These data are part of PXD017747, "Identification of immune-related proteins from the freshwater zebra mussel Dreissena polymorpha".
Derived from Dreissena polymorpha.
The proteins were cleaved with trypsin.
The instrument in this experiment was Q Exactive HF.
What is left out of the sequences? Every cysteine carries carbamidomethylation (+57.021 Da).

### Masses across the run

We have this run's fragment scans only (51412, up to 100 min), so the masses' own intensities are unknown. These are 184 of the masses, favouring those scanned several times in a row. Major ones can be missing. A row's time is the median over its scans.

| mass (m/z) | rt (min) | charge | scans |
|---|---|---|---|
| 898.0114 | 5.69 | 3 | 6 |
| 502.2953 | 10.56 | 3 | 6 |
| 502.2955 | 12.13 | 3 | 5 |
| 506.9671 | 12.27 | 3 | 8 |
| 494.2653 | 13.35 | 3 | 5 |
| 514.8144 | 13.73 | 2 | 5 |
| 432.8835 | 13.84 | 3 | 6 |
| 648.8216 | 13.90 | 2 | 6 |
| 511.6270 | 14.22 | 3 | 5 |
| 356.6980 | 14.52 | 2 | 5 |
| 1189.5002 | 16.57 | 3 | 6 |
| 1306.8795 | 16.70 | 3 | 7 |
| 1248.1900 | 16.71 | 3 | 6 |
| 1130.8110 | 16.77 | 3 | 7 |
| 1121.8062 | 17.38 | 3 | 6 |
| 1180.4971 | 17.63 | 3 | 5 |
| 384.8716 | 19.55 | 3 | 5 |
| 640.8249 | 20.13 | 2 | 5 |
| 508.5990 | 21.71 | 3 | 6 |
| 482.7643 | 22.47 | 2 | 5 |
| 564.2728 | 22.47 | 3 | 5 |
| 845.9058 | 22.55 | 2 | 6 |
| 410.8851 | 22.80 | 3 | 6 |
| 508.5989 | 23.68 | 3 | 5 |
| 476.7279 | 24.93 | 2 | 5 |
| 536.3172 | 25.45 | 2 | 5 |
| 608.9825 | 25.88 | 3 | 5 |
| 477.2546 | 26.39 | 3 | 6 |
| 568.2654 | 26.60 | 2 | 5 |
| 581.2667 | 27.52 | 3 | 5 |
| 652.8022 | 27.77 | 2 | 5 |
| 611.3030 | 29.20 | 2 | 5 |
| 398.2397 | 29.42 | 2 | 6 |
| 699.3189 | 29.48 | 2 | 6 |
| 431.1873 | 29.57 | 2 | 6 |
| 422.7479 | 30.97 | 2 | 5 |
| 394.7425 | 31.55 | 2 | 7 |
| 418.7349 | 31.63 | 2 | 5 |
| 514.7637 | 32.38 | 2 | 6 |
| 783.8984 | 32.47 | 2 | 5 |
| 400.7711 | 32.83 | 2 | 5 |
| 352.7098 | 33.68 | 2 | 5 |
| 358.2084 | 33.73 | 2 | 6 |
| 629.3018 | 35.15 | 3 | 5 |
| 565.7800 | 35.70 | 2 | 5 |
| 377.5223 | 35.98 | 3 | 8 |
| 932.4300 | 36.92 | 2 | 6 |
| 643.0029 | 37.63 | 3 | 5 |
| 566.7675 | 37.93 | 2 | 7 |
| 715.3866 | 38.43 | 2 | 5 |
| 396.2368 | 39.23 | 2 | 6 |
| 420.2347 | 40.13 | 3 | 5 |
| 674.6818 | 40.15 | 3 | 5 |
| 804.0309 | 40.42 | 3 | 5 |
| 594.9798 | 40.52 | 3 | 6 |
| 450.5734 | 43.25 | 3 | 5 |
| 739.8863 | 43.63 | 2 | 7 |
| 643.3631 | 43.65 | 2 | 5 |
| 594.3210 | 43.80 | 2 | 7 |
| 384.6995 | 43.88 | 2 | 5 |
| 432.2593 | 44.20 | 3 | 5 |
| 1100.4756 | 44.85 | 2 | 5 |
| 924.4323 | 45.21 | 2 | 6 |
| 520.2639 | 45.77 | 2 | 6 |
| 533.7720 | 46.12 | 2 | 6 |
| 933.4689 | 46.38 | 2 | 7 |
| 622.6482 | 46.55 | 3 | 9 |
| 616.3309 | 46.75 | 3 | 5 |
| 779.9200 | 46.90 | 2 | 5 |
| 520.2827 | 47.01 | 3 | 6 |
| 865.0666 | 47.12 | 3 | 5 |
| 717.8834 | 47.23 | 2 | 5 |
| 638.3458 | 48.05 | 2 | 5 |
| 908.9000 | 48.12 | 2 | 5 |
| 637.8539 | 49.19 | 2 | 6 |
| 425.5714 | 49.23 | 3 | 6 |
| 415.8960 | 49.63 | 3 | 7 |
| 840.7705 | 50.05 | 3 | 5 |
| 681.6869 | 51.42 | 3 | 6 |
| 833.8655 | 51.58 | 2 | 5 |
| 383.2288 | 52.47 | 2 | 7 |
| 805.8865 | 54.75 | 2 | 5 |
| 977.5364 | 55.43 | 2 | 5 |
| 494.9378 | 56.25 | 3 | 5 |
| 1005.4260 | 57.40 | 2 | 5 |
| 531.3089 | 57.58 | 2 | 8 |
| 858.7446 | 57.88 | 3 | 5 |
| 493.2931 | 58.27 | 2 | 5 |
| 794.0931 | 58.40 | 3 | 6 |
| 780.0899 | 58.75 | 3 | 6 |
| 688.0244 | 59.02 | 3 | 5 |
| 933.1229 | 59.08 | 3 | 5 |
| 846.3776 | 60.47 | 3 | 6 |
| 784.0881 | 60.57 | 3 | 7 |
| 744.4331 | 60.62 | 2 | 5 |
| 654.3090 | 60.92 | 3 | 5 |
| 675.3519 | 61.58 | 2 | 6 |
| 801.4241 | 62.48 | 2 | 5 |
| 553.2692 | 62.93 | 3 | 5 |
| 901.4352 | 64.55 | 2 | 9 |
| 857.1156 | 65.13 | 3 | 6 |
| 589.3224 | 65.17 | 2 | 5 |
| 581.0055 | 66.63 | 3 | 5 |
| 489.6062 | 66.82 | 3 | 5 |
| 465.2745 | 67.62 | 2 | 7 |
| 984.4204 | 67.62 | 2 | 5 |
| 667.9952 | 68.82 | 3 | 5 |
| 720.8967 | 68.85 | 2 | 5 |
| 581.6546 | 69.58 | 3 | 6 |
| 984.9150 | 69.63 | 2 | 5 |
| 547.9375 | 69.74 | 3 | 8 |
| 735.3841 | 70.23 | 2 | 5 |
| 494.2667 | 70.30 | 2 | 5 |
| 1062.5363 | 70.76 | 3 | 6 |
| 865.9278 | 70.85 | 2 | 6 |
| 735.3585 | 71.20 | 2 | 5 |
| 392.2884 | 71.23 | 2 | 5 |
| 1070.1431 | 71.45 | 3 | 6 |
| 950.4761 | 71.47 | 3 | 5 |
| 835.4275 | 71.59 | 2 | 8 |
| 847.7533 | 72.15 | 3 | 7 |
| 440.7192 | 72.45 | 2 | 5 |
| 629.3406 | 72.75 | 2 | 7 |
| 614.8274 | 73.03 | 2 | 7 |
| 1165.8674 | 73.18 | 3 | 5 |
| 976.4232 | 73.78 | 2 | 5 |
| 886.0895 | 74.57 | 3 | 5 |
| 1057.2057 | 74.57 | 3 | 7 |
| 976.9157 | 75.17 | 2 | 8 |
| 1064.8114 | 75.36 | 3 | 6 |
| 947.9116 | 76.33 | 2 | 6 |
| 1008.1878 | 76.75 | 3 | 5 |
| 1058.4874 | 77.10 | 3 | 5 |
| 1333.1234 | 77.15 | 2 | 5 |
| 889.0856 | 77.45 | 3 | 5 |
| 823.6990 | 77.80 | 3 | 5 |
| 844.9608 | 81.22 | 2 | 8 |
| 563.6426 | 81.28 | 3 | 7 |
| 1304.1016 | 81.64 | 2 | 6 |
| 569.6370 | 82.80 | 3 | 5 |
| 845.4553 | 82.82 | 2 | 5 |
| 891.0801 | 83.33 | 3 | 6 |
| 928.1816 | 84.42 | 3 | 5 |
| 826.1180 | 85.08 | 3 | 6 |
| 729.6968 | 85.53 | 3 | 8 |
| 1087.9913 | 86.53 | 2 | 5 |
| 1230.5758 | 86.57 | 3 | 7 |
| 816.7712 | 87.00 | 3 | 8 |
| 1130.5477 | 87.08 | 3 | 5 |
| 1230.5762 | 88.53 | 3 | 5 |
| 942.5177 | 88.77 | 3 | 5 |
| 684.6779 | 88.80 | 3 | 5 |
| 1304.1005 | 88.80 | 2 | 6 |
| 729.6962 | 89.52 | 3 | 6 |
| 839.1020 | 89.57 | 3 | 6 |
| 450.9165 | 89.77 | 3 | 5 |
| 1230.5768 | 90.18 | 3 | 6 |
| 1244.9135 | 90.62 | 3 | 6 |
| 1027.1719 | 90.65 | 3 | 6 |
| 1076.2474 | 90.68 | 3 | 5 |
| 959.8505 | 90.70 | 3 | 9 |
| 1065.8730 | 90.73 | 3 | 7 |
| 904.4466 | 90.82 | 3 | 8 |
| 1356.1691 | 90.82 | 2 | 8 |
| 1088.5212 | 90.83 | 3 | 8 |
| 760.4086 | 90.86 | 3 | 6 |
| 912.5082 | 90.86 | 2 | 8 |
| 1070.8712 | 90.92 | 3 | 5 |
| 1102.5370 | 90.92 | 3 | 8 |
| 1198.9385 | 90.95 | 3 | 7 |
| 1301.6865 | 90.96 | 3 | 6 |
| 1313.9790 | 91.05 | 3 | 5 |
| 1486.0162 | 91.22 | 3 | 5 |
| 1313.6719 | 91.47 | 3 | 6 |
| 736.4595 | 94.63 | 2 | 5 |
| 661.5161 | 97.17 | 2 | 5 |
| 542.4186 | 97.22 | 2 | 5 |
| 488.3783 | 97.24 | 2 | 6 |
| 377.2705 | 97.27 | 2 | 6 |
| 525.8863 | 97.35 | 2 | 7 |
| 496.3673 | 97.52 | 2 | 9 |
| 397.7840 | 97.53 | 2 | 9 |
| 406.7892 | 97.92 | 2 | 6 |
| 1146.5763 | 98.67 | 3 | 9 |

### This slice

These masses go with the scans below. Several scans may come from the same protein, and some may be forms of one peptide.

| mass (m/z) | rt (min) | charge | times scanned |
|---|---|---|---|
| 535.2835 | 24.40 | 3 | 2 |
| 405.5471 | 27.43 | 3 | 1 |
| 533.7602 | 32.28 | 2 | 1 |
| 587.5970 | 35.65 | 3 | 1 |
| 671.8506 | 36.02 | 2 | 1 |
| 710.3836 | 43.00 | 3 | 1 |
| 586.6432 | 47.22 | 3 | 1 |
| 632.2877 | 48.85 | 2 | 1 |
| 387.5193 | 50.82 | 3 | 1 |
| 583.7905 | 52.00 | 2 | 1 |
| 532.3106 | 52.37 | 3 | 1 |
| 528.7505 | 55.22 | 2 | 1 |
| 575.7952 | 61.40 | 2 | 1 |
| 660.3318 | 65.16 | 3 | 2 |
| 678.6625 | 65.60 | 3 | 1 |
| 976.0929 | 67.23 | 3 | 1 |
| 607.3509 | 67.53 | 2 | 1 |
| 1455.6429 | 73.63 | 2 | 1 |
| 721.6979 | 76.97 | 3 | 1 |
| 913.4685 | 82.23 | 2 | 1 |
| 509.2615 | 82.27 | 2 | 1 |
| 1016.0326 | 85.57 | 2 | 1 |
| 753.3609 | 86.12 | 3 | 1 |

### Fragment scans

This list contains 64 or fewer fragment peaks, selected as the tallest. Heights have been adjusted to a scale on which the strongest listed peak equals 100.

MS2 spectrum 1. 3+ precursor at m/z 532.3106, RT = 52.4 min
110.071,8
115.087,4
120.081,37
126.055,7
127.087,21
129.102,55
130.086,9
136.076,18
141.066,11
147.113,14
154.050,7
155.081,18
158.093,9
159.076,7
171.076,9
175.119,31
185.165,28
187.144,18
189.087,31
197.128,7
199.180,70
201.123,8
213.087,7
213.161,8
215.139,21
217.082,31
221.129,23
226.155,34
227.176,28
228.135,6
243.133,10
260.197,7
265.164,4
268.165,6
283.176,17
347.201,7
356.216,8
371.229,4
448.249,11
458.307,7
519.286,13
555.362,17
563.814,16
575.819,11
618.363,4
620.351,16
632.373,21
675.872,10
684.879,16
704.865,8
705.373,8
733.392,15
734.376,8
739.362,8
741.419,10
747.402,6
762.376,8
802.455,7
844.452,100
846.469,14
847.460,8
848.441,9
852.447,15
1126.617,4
Leading candidate: LLELGPKPDIATTAR (confidence 99%)
Fragment assignments: 175.119 y1, 347.201 y3, 448.249 y4, 519.286 y5, 632.373 y6, 747.402 y7, 844.452 y8, 1126.617 y11, 563.814 y11(2+), 620.351 y12(2+), 684.879 y13(2+), 741.419 y14(2+), 227.176 b2, 356.216 b3, 158.093 y1-NH3, 675.872 y13-H2O(2+), 199.180 a2, 268.165 int LGP, 283.176 int GPK

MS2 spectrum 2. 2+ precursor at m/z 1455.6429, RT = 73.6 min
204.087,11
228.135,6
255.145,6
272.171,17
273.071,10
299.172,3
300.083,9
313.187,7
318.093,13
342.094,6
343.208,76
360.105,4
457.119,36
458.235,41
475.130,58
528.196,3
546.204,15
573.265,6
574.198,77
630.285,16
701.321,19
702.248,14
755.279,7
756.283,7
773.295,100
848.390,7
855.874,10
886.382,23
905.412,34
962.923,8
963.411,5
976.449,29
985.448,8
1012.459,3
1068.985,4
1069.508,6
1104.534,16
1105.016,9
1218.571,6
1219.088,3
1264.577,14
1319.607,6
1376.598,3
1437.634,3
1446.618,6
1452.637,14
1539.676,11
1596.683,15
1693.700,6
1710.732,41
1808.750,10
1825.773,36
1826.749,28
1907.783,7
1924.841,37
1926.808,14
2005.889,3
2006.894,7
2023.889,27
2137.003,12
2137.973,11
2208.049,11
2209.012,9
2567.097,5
Leading candidate: DDSDFPPIVVDNGSGMCKAGFAGDDAPR (confidence 75%); another sequence or form (confidence 25%)
Fragment assignments: 272.171 y2, 343.208 y3, 458.235 y4, 573.265 y5, 630.285 y6, 701.321 y7, 848.390 y8, 905.412 y9, 976.449 y10, 1104.534 y11, 1264.577 y12, 1452.637 y14, 1539.676 y15, 1596.683 y16, 1710.732 y17, 855.874 y17(2+), 1825.773 y18, 1924.841 y19, 962.923 y19(2+), 2023.889 y20, 1012.459 y20(2+), 2137.003 y21, 1068.985 y21(2+), 318.093 b3, 2005.889 b19, 255.145 y2-NH3, 1693.700 y17-NH3, 1808.750 y18-NH3, 1907.783 y19-NH3, 2006.894 y20-NH3, 300.083 b3-H2O, 756.283 b7-H2O, 1446.618 p-H2O(2+)

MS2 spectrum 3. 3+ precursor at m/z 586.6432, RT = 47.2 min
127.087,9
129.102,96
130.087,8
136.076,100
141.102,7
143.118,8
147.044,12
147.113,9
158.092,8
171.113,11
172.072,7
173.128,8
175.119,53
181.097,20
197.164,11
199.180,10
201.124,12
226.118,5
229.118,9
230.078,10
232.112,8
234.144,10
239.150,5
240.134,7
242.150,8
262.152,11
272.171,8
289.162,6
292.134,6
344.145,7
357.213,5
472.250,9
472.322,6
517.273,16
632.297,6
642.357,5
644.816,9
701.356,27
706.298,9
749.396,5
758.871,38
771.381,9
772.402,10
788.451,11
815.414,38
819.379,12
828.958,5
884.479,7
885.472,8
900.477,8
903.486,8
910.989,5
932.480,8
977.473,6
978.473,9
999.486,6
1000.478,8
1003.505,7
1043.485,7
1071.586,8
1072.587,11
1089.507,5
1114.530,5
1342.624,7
Leading candidate: KLDIDLSNARDNLDR (confidence 99%)
Fragment assignments: 175.119 y1, 517.273 y4, 632.297 y5, 644.816 y11(2+), 701.356 y12(2+), 758.871 y13(2+), 815.414 y14(2+), 357.213 b3, 158.092 y1-NH3, 771.381 y6-NH3, 1043.485 y9-NH3, 344.145 int DID

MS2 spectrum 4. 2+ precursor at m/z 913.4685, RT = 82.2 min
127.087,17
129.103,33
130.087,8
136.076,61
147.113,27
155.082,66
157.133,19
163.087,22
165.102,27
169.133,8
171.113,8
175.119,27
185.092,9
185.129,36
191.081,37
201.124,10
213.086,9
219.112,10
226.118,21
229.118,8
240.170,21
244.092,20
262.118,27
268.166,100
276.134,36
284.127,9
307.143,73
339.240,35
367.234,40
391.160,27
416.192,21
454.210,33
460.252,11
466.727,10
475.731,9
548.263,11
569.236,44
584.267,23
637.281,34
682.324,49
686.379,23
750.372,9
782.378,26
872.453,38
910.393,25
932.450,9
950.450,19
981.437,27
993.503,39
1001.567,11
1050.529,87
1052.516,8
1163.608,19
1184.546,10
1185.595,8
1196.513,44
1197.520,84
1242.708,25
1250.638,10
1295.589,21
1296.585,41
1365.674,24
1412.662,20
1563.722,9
Leading candidate: LAFQDSLGPTILDFCK isolated at M+1 (confidence 99%)
Fragment assignments: 147.113 y1, 307.143 y2, 454.210 y3, 569.236 y4, 682.324 y5, 993.503 y8, 1050.529 y9, 1163.608 y10, 1250.638 y11, 1365.674 y12, 185.129 b2, 460.252 b4, 129.103 y1-H2O, 130.087 y1-NH3, 157.133 a2, 268.166 int LGP, 391.160 int FQD

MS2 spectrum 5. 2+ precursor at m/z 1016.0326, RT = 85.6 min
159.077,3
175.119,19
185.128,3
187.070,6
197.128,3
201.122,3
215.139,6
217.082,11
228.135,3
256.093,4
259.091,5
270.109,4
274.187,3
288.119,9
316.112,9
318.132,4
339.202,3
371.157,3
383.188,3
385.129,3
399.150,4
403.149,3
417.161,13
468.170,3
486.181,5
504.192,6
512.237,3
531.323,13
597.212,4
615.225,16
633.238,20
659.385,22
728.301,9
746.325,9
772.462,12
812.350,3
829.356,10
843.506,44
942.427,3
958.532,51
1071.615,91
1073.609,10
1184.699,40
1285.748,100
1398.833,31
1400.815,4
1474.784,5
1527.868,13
Leading candidate: TDTGEEITILDAIQSGLVR (confidence 99%)
Fragment assignments: 175.119 y1, 274.187 y2, 531.323 y5, 659.385 y6, 772.462 y7, 843.506 y8, 958.532 y9, 1071.615 y10, 1184.699 y11, 1285.748 y12, 1398.833 y13, 1527.868 y14, 217.082 b2, 318.132 b3, 504.192 b5, 633.238 b6, 746.325 b7, 486.181 b5-H2O, 615.225 b6-H2O, 728.301 b7-H2O, 829.356 b8-H2O, 159.077 int TG, 185.128 int AI, 187.070 int GE, 197.128 int IT-H2O, 215.139 int IT, 259.091 int EE, 270.109 int TGE-H2O, 288.119 int TGE, 316.112 int GEE, 403.149 int DTGE, 417.161 int TGEE

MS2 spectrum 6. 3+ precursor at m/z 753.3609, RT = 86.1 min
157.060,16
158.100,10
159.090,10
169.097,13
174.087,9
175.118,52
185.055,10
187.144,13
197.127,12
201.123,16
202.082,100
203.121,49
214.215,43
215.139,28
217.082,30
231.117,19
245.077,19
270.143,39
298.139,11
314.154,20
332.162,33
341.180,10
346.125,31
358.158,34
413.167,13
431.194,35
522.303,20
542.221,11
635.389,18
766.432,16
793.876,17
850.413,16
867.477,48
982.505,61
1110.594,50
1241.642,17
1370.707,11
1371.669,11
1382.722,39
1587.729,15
Leading candidate: SNLDEISEEMKDTMLAYLR (confidence 99%)
Fragment assignments: 175.118 y1, 522.303 y4, 635.389 y5, 766.432 y6, 867.477 y7, 982.505 y8, 1110.594 y9, 1241.642 y10, 793.876 y13(2+), 850.413 y14(2+), 202.082 b2, 185.055 b2-NH3, 298.139 b3-NH3, 413.167 b4-NH3, 174.087 a2, 201.123 int IS, 217.082 int SE, 245.077 int DE, 346.125 int SEE, 358.158 int LDE

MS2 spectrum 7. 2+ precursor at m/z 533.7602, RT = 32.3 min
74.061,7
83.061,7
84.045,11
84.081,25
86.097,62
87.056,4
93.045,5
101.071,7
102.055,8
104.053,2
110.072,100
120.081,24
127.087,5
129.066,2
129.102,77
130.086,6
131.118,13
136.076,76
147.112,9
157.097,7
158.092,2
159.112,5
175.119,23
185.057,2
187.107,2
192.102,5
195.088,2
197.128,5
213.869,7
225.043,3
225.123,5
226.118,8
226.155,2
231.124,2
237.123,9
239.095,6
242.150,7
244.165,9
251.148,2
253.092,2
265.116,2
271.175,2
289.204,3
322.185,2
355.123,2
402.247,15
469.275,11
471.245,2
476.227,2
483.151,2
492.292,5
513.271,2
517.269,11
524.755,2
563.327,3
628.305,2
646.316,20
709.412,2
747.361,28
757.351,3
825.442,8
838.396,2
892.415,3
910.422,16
Leading candidate: GVYTEDNLR (confidence 99%)
Fragment assignments: 175.119 y1, 402.247 y3, 517.269 y4, 646.316 y5, 747.361 y6, 910.422 y7, 157.097 b2, 892.415 b8, 158.092 y1-NH3, 271.175 y2-NH3, 628.305 y5-H2O, 129.102 a2, 524.755 p-H2O(2+), 237.123 int YT-CO, 265.116 int YT, 74.061 Imm-T, 84.045 Imm-E-H2O, 86.097 Imm-L/I, 87.056 Imm-N, 102.055 Imm-E, 136.076 Imm-Y

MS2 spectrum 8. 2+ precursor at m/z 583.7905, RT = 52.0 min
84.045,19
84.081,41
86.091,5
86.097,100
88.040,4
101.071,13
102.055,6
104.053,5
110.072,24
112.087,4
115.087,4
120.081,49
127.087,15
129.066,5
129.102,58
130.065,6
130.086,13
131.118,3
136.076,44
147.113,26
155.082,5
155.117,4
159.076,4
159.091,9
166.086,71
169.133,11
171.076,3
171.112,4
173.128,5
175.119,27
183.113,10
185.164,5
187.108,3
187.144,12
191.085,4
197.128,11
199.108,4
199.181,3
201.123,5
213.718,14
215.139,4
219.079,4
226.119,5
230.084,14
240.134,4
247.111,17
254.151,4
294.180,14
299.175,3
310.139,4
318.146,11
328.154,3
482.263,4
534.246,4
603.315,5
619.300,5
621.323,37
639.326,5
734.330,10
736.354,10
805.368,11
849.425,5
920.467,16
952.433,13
Leading candidate: VM(ox)AIDPTEFK (confidence 99%)
Fragment assignments: 147.113 y1, 294.180 y2, 621.323 y5, 736.354 y6, 849.425 y7, 920.467 y8, 247.111 b2, 318.146 b3, 129.102 y1-H2O, 130.086 y1-NH3, 603.315 y5-H2O, 183.113 b2-CH4SO, 254.151 b3-CH4SO, 482.263 b5-CH4SO, 84.045 Imm-E-H2O, 84.081 Imm-K-NH3, 86.097 Imm-L/I, 88.040 Imm-D, 102.055 Imm-E, 104.053 Imm-M, 120.081 Imm-F

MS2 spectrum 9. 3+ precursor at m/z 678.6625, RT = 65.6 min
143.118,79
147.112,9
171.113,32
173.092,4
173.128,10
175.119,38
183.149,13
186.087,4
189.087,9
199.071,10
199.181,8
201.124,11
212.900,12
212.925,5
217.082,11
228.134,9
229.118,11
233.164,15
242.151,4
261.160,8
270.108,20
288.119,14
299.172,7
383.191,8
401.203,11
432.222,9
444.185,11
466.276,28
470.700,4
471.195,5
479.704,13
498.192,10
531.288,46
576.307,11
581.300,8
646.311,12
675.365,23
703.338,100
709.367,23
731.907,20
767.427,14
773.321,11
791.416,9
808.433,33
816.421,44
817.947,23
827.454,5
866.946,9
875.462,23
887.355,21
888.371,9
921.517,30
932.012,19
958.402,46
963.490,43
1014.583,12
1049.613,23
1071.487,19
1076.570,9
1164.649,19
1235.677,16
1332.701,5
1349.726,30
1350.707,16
Leading candidate: DTSGHFQNALFLGDVQER (confidence 99%)
Fragment assignments: 175.119 y1, 432.222 y3, 531.288 y4, 646.311 y5, 703.338 y6, 816.421 y7, 963.490 y8, 1076.570 y9, 217.082 b2, 498.192 b5, 773.321 b7, 444.185 b8(2+), 958.402 b9, 479.704 b9(2+), 1071.487 b10, 199.071 b2-H2O, 470.700 b9-H2O(2+), 471.195 b9-NH3(2+), 189.087 a2, 186.087 int NA, 228.134 int VQ, 233.164 int LF-CO, 261.160 int LF, 299.172 int NAL
Likely co-fragmented peptide: GILDTAINADKIVQDKYR, 3+, precursor 678.37. Ions: 171.113 b2, 466.276 y3, 581.300 y4, 709.367 y5, 808.433 y6, 921.517 y7, 1049.613 y8, 1235.677 y10, 1349.726 y11

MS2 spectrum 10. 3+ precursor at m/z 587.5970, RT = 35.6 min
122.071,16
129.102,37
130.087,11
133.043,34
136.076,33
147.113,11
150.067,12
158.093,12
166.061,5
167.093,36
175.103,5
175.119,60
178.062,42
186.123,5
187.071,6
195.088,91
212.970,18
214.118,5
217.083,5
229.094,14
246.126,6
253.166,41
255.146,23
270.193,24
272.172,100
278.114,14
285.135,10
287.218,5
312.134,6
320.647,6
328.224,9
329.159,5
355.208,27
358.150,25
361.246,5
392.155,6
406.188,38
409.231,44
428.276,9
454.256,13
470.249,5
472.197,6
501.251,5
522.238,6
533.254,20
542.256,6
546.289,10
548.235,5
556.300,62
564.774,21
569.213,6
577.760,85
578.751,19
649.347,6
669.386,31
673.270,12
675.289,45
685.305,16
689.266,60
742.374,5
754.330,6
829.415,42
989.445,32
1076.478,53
Leading candidate: GHYNNVSCCLFHPR (confidence 99%)
Fragment assignments: 175.119 y1, 272.172 y2, 409.231 y3, 556.300 y4, 669.386 y5, 829.415 y6, 989.445 y7, 1076.478 y8, 195.088 b2, 358.150 b3, 472.197 b4, 685.305 b6, 158.093 y1-NH3, 255.146 y2-NH3, 569.213 b5-NH3, 754.330 b7-H2O, 167.093 a2, 186.123 int NV-CO, 214.118 int NV, 229.094 int NN, 278.114 int YN, 285.135 int FH, 392.155 int YNN, 133.043 Imm-C(cam), 136.076 Imm-Y

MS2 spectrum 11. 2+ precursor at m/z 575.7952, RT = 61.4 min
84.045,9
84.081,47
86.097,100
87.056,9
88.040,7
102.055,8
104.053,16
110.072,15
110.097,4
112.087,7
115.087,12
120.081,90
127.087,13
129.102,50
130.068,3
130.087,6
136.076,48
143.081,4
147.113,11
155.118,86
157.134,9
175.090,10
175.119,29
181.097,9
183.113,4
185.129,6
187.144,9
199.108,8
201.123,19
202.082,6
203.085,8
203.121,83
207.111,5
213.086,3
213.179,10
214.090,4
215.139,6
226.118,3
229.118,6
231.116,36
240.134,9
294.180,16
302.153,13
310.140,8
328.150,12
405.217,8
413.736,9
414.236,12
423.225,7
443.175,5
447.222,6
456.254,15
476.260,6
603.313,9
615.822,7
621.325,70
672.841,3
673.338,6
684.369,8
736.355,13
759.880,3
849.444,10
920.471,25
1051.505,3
Compared with scan 8, the neutral mass is about 15.99 Da lighter. The peaks in common include scan 8's y1, y2, y5, y6, y7 and y8. Shifted by that mass: scan 8's b2 to 231.116, b3 to 302.153.
Leading candidate: VMAIDPTEFK (confidence 99%)
Fragment assignments: 147.113 y1, 294.180 y2, 423.225 y3, 621.325 y5, 736.355 y6, 849.444 y7, 920.471 y8, 1051.505 y9, 231.116 b2, 302.153 b3, 129.102 y1-H2O, 130.087 y1-NH3, 405.217 y3-H2O, 603.313 y5-H2O, 203.121 a2, 157.134 int AI-CO, 175.090 int MA-CO, 181.097 int PT-H2O, 185.129 int AI, 199.108 int PT, 201.123 int ID-CO, 203.085 int MA, 213.086 int DP, 229.118 int ID, 310.140 int PTE-H2O, 328.150 int PTE, 443.175 int DPTE, 84.045 Imm-E-H2O, 84.081 Imm-K-NH3, 86.097 Imm-L/I, 88.040 Imm-D, 102.055 Imm-E, 104.053 Imm-M, 120.081 Imm-F

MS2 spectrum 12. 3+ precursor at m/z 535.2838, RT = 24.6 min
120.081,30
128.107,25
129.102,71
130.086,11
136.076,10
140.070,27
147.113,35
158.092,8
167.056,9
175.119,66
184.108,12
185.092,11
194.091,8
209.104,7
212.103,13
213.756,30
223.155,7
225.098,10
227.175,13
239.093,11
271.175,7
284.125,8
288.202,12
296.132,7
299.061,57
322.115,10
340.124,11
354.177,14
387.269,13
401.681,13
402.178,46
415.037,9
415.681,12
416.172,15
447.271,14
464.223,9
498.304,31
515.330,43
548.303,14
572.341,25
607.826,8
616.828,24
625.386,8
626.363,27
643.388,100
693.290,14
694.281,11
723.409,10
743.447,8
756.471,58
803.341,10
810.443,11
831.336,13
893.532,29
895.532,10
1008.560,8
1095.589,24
Leading candidate: QTAAHSDHLQQVLR (confidence 99%)
Fragment assignments: 175.119 y1, 288.202 y2, 387.269 y3, 515.330 y4, 643.388 y5, 756.471 y6, 893.532 y7, 447.271 y7(2+), 1008.560 y8, 1095.589 y9, 548.303 y9(2+), 616.828 y10(2+), 158.092 y1-NH3, 271.175 y2-NH3, 498.304 y4-NH3, 626.363 y5-NH3, 607.826 y10-H2O(2+), 212.103 b2-H2O, 284.125 b3-NH3, 354.177 b4-H2O, 693.290 b7-H2O, 694.281 b7-NH3, 831.336 b8-NH3, 415.681 b8-H2O(2+), 416.172 b8-NH3(2+), 209.104 int AH, 225.098 int HS, 322.115 int HSD-H2O, 340.124 int HSD

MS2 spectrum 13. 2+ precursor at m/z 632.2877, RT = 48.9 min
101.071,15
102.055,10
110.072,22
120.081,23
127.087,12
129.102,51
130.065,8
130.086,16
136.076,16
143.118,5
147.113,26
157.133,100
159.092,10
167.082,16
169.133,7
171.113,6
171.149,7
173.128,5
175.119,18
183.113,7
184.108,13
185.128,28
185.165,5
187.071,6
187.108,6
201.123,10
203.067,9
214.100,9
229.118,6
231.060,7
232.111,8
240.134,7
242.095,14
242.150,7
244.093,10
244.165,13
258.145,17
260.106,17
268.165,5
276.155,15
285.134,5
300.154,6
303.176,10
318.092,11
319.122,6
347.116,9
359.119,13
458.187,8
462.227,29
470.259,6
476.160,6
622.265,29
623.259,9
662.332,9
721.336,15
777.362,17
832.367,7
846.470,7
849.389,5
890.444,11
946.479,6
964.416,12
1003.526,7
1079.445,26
Leading candidate: ALDDQVCWEK (confidence 99%)
Fragment assignments: 147.113 y1, 276.155 y2, 622.265 y4, 721.336 y5, 849.389 y6, 964.416 y7, 1079.445 y8, 185.128 b2, 300.154 b3, 129.102 y1-H2O, 130.086 y1-NH3, 258.145 y2-H2O, 832.367 y6-NH3, 157.133 a2, 359.119 int DDQ, 458.187 int DDQV, 476.160 int CWE, 101.071 Imm-Q, 102.055 Imm-E, 159.092 Imm-W

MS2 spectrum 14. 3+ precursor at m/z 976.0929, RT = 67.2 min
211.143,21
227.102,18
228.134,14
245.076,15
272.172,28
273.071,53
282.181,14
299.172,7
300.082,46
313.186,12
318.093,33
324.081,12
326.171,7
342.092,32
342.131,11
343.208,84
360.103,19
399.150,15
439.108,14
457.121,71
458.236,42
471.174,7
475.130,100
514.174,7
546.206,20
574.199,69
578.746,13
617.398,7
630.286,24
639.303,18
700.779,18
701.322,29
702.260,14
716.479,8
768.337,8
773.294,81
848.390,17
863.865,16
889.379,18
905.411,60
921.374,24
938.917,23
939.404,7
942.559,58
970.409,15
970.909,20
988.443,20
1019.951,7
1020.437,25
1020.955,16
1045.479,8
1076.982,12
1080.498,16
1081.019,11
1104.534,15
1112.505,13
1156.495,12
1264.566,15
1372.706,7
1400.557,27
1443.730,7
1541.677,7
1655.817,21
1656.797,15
Leading candidate: DDSDFPPIVVDNGSGM(ox)CKAGFAGDDAPR (confidence 75%); another sequence or form (confidence 25%)
Fragment assignments: 272.172 y2, 343.208 y3, 458.236 y4, 630.286 y6, 701.322 y7, 848.390 y8, 905.411 y9, 1104.534 y11, 1264.566 y12, 863.865 y17(2+), 921.374 y18(2+), 970.909 y19(2+), 1020.437 y20(2+), 1076.982 y21(2+), 318.093 b3, 889.379 y18-CH4SO(2+), 938.917 y19-CH4SO(2+), 988.443 y20-CH4SO(2+), 300.082 b3-H2O, 970.409 p-NH3(3+), 399.150 int DDAP

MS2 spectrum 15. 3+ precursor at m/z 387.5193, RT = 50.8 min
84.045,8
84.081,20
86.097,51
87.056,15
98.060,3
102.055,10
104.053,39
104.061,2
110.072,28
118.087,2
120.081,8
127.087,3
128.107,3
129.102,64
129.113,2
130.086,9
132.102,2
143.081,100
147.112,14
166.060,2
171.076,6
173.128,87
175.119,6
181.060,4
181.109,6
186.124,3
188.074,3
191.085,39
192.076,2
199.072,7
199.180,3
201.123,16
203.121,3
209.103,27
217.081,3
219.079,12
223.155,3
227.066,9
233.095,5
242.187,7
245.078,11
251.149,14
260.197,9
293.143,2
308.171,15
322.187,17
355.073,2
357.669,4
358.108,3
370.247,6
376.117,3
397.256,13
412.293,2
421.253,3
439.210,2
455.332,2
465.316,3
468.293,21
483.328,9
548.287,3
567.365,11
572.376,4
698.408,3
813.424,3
Leading candidate: SMEDMVAHLK (confidence 99%)
Fragment assignments: 147.112 y1, 260.197 y2, 397.256 y3, 468.293 y4, 567.365 y5, 698.408 y6, 813.424 y7, 219.079 b2, 129.102 y1-H2O, 130.086 y1-NH3, 242.187 y2-H2O, 191.085 a2, 308.171 int VAH, 322.187 int AHL, 358.108 int MED-H2O, 376.117 int MED, 421.253 int VAHL, 439.210 int MVAH, 84.045 Imm-E-H2O, 84.081 Imm-K-NH3, 86.097 Imm-L/I, 102.055 Imm-E, 104.053 Imm-M, 110.072 Imm-H

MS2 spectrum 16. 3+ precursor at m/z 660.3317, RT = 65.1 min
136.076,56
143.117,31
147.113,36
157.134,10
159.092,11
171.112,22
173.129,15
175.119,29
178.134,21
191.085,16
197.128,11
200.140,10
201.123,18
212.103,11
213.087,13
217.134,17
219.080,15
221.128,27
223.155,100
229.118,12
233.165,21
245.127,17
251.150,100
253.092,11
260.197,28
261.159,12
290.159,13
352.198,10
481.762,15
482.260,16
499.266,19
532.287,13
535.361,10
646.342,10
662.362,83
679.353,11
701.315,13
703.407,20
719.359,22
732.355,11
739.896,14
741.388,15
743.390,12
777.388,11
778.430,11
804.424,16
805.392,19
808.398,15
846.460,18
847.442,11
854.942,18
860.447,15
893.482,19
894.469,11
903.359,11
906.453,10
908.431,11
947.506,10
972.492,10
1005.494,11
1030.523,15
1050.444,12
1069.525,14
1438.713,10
Leading candidate: RLDFFETPDYDYLRK isolated at M+1 (confidence 75%); another sequence or form (confidence 25%)
Fragment assignments: 147.113 y1, 1069.525 y8, 532.287 b4, 679.353 b5, 808.398 b6, 200.140 y3-NH3(2+), 136.076 Imm-Y

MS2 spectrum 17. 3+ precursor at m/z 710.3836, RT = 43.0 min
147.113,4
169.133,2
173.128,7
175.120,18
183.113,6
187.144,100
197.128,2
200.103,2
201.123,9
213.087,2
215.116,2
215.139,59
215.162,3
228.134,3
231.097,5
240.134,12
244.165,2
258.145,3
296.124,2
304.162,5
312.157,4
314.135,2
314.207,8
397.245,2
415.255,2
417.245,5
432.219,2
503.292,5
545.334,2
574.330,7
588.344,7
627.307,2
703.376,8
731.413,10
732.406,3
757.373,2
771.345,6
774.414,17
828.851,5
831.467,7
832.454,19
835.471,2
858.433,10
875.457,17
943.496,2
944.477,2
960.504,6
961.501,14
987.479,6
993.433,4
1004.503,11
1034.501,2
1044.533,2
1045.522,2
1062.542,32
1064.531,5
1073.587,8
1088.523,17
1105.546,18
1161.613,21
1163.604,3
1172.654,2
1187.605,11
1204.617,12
Leading candidate: EKAELQQQVLEKEASVAAR isolated at M+2 (confidence 70%); EKAELQQ(deam)QVLEKEASVAAR isolated at M+1 (confidence 5%); EKAELQQQ(deam)VLEKEASVAAR isolated at M+1 (confidence 5%); EKAELQ(deam)QQVLEKEASVAAR isolated at M+1 (confidence 5%)
Fragment assignments under the best match: 175.120 y1, 503.292 y5, 574.330 y6, 703.376 y7, 831.467 y8, 960.504 y9, 1073.587 y10, 1172.654 y11, 835.471 y15(2+), 258.145 b2, 943.496 y9-NH3, 240.134 b2-H2O, 312.157 b3-NH3, 961.501 y9 iso1

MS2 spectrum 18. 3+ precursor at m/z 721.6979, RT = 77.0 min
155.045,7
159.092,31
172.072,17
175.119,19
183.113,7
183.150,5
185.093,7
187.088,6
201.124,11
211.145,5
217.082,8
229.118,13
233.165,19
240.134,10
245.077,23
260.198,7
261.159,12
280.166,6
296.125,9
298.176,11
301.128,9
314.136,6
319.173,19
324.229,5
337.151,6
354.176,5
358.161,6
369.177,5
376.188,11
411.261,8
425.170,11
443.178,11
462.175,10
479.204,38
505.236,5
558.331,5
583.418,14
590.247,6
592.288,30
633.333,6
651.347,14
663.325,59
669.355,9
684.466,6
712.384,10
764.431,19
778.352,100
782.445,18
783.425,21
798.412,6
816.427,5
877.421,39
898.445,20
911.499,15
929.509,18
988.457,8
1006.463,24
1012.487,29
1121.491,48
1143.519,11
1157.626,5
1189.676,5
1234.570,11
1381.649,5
Leading candidate: ENKPSIIFIDEVDALCGSR (confidence 99%)
Fragment assignments: 175.119 y1, 319.173 y3, 479.204 y4, 592.288 y5, 663.325 y6, 778.352 y7, 877.421 y8, 1006.463 y9, 1121.491 y10, 1234.570 y11, 1381.649 y12, 669.355 b6, 782.445 b7, 929.509 b8, 1157.626 b10, 462.175 y4-NH3, 988.457 y9-H2O, 354.176 b3-H2O, 651.347 b6-H2O, 764.431 b7-H2O, 911.499 b8-H2O, 183.113 int SI-H2O, 185.093 int PS, 201.124 int SI, 217.082 int DE-CO, 229.118 int ID, 233.165 int IF-CO, 245.077 int DE, 261.159 int IF, 280.166 int PSI-H2O, 298.176 int PSI, 358.161 int IDE, 376.188 int FID, 411.261 int PSII, 558.331 int PSIIF

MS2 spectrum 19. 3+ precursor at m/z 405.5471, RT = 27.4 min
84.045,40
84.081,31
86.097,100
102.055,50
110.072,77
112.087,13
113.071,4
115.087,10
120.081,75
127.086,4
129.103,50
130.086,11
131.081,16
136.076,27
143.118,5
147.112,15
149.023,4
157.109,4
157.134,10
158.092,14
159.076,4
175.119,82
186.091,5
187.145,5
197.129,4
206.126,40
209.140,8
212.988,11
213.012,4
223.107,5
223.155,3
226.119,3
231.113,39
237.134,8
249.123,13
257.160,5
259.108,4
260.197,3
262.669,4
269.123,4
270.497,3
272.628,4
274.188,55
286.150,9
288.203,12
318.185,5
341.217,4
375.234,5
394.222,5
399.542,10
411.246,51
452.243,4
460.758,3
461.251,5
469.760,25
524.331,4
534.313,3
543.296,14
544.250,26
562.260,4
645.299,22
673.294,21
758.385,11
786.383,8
Leading candidate: EFERELHVR (confidence 99%)
Fragment assignments: 175.119 y1, 274.188 y2, 411.246 y3, 206.126 y3(2+), 524.331 y4, 262.669 y4(2+), 270.497 y6(3+), 469.760 y7(2+), 543.296 y8(2+), 562.260 b4, 157.109 y1-H2O, 158.092 y1-NH3, 257.160 y2-NH3, 394.222 y3-NH3, 318.185 y5-H2O(2+), 460.758 y7-H2O(2+), 461.251 y7-NH3(2+), 259.108 b2-H2O, 544.250 b4-H2O, 272.628 b4-H2O(2+), 673.294 b5-H2O, 786.383 b6-H2O, 102.055 a1, 249.123 a2, 399.542 p-H2O(3+), 209.140 int HV-CO, 237.134 int HV, 286.150 int ER, 84.045 Imm-E-H2O, 86.097 Imm-L/I, 110.072 Imm-H, 112.087 Imm-R-NH3, 120.081 Imm-F

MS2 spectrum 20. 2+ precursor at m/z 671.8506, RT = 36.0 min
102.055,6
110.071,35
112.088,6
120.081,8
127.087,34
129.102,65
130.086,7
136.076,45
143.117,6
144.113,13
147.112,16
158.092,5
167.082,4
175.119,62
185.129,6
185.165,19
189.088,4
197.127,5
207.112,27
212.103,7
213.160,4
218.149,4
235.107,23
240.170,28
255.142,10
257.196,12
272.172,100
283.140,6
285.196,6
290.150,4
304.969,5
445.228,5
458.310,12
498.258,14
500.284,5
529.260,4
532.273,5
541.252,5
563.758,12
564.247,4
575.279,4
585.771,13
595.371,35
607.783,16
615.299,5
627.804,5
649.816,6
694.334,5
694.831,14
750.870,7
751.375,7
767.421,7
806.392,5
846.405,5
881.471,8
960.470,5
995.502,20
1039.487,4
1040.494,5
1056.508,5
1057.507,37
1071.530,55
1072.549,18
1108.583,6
Leading candidate: YALNNGDHGIIR (confidence 80%); another sequence or form (confidence 20%)
Fragment assignments: 175.119 y1, 458.310 y4, 595.371 y5, 767.421 y7, 881.471 y8, 995.502 y9, 498.258 y9(2+), 1108.583 y10, 235.107 b2, 158.092 y1-NH3, 615.299 b6-H2O, 207.112 a2, 110.071 Imm-H, 112.088 Imm-R-NH3, 136.076 Imm-Y

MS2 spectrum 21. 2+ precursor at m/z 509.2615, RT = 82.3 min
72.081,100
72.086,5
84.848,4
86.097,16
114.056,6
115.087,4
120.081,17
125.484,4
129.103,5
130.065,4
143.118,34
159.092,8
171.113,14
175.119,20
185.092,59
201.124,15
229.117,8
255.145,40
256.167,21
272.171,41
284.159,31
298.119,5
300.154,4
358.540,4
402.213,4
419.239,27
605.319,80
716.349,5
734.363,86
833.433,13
Leading candidate: (ac)-AAVEWFPR (confidence 99%)
Fragment assignments: 175.119 y1, 272.171 y2, 419.239 y3, 605.319 y4, 734.363 y5, 833.433 y6, 114.056 b1, 185.092 b2, 284.159 b3, 255.145 y2-NH3, 402.213 y3-NH3, 716.349 y5-H2O, 256.167 a3, 143.118 int AV-CO, 171.113 int AV, 201.124 int VE-CO, 229.117 int VE, 300.154 int AVE, 72.081 Imm-V, 120.081 Imm-F, 159.092 Imm-W

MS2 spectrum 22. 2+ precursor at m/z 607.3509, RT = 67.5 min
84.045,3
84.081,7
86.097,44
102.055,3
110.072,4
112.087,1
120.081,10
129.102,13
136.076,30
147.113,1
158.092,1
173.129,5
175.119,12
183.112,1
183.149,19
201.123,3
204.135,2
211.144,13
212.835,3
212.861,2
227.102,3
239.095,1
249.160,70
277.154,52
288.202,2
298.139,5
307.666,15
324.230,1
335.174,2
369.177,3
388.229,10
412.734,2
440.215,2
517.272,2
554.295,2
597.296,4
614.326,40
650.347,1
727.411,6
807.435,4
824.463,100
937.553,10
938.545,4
Leading candidate: IYIPLPEAAAR (confidence 99%)
Fragment assignments: 175.119 y1, 388.229 y4, 517.272 y5, 614.326 y6, 307.666 y6(2+), 727.411 y7, 824.463 y8, 412.734 y8(2+), 937.553 y9, 277.154 b2, 158.092 y1-NH3, 597.296 y6-NH3, 807.435 y8-NH3, 249.160 a2, 183.149 int IP-CO, 211.144 int IP, 227.102 int PE, 298.139 int PEA, 324.230 int IPL, 369.177 int PEAA, 440.215 int PEAAA, 84.045 Imm-E-H2O, 86.097 Imm-L/I, 102.055 Imm-E, 112.087 Imm-R-NH3, 136.076 Imm-Y

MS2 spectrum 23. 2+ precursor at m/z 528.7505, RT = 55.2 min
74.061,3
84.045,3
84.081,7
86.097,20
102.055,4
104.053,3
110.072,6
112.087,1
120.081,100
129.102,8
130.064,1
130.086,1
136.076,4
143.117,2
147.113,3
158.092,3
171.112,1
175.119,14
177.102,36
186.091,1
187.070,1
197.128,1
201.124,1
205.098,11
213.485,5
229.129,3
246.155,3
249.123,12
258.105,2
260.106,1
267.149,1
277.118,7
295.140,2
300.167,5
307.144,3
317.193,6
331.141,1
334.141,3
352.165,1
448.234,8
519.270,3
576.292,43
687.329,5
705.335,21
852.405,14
Leading candidate: GFFEGAMAAR (confidence 99%)
Fragment assignments: 175.119 y1, 246.155 y2, 317.193 y3, 448.234 y4, 519.270 y5, 576.292 y6, 705.335 y7, 852.405 y8, 205.098 b2, 352.165 b3, 158.092 y1-NH3, 229.129 y2-NH3, 300.167 y3-NH3, 687.329 y7-H2O, 177.102 a2, 187.070 int EG, 249.123 int FE-CO, 260.106 int GAM, 277.118 int FE, 331.141 int GAMA, 334.141 int FEG, 84.045 Imm-E-H2O, 102.055 Imm-E, 104.053 Imm-M, 112.087 Imm-R-NH3, 120.081 Imm-F

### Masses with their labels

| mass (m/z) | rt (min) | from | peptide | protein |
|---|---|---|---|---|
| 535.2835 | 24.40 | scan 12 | QTAAHSDHLQQVLR | MICOS complex subunit MIC60 (A0A9D4EQH3) |
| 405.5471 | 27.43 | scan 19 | EFERELHVR | MICOS complex subunit MIC60 (A0A9D4EQH3) |
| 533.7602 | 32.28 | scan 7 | GVYTEDNLR | MICOS complex subunit MIC60 (A0A9D4EQH3) |
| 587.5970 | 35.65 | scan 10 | GHYNNVSCCLFHPR | Coatomer subunit alpha (A0A9D4ENX9) |
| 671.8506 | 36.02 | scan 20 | YALNNGDHGIIR (uncertain) | Coatomer subunit alpha (A0A9D4ENX9), if the peptide is right |
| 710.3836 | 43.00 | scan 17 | EKAELQQQVLEKEASVAAR isolated at M+2 (uncertain) | MICOS complex subunit MIC60 (A0A9D4EQH3) |
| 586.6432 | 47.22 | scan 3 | KLDIDLSNARDNLDR | MICOS complex subunit MIC60 (A0A9D4EQH3) |
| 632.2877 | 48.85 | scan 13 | ALDDQVCWEK | Coatomer subunit alpha (A0A9D4ENX9) |
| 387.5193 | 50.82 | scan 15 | SMEDMVAHLK | 6-phosphogluconate dehydrogenase, decarboxylating (A0A9D4GMA0) |
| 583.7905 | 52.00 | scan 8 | VM(ox)AIDPTEFK | Coatomer subunit alpha (A0A9D4ENX9) |
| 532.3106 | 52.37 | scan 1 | LLELGPKPDIATTAR | Coatomer subunit alpha (A0A9D4ENX9) |
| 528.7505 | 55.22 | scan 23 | GFFEGAMAAR | Coatomer subunit alpha (A0A9D4ENX9) |
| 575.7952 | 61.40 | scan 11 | VMAIDPTEFK | Coatomer subunit alpha (A0A9D4ENX9) |
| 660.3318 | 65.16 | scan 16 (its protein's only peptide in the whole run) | RLDFFETPDYDYLRK isolated at M+1 (uncertain) | non-specific serine/threonine protein kinase (A0A9D4KJD4), if the peptide is right (rests on one peptide) |
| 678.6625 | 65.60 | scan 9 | DTSGHFQNALFLGDVQER | Coatomer subunit alpha (A0A9D4ENX9) |
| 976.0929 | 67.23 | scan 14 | DDSDFPPIVVDNGSGM(ox)CKAGFAGDDAPR (uncertain) | - |
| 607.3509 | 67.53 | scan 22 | IYIPLPEAAAR | vesicle-fusing ATPase (A0A9D4E720) |
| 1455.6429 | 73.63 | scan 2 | DDSDFPPIVVDNGSGMCKAGFAGDDAPR (uncertain) | - |
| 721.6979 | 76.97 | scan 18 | ENKPSIIFIDEVDALCGSR | vesicle-fusing ATPase (A0A9D4E720) |
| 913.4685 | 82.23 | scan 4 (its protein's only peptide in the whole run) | LAFQDSLGPTILDFCK isolated at M+1 | NACHT domain-containing protein (A0A9D4QZD1) (rests on one peptide) |
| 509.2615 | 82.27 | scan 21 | (ac)-AAVEWFPR | VPS35 endosomal protein-sorting factor-like (A0A9D4LT28) |
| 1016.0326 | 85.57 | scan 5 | TDTGEEITILDAIQSGLVR | SH3 domain-containing protein (A0A9D4JES6) |
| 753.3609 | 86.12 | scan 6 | SNLDEISEEMKDTMLAYLR | SH3 domain-containing protein (A0A9D4JES6) |

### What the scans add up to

- Scans 1, 8, 9, 10, 11, 13 and 23: 6 peptides of Coatomer subunit alpha (DPMN_160863, A0A9D4ENX9). These scans cover residues 311-324, 654-663, 732-741, 793-810, 880-889 and 1189-1203 of its 1285 residues. Scan 20 may belong here too.
- Scans 3, 7, 12, 17 and 19: 5 peptides of MICOS complex subunit MIC60 (DPMN_163049, A0A9D4EQH3). These scans cover residues 217-235, 308-322, 532-545, 554-562 and 664-672 of its 795 residues.
- Scans 5 and 6: 2 peptides of SH3 domain-containing protein (DPMN_134308, A0A9D4JES6). These scans cover residues 236-254 and 724-742 of its 863 residues.
- Scans 18 and 22: 2 peptides of vesicle-fusing ATPase (DPMN_176516, A0A9D4E720). These scans cover residues 219-237 and 290-300 of its 438 residues.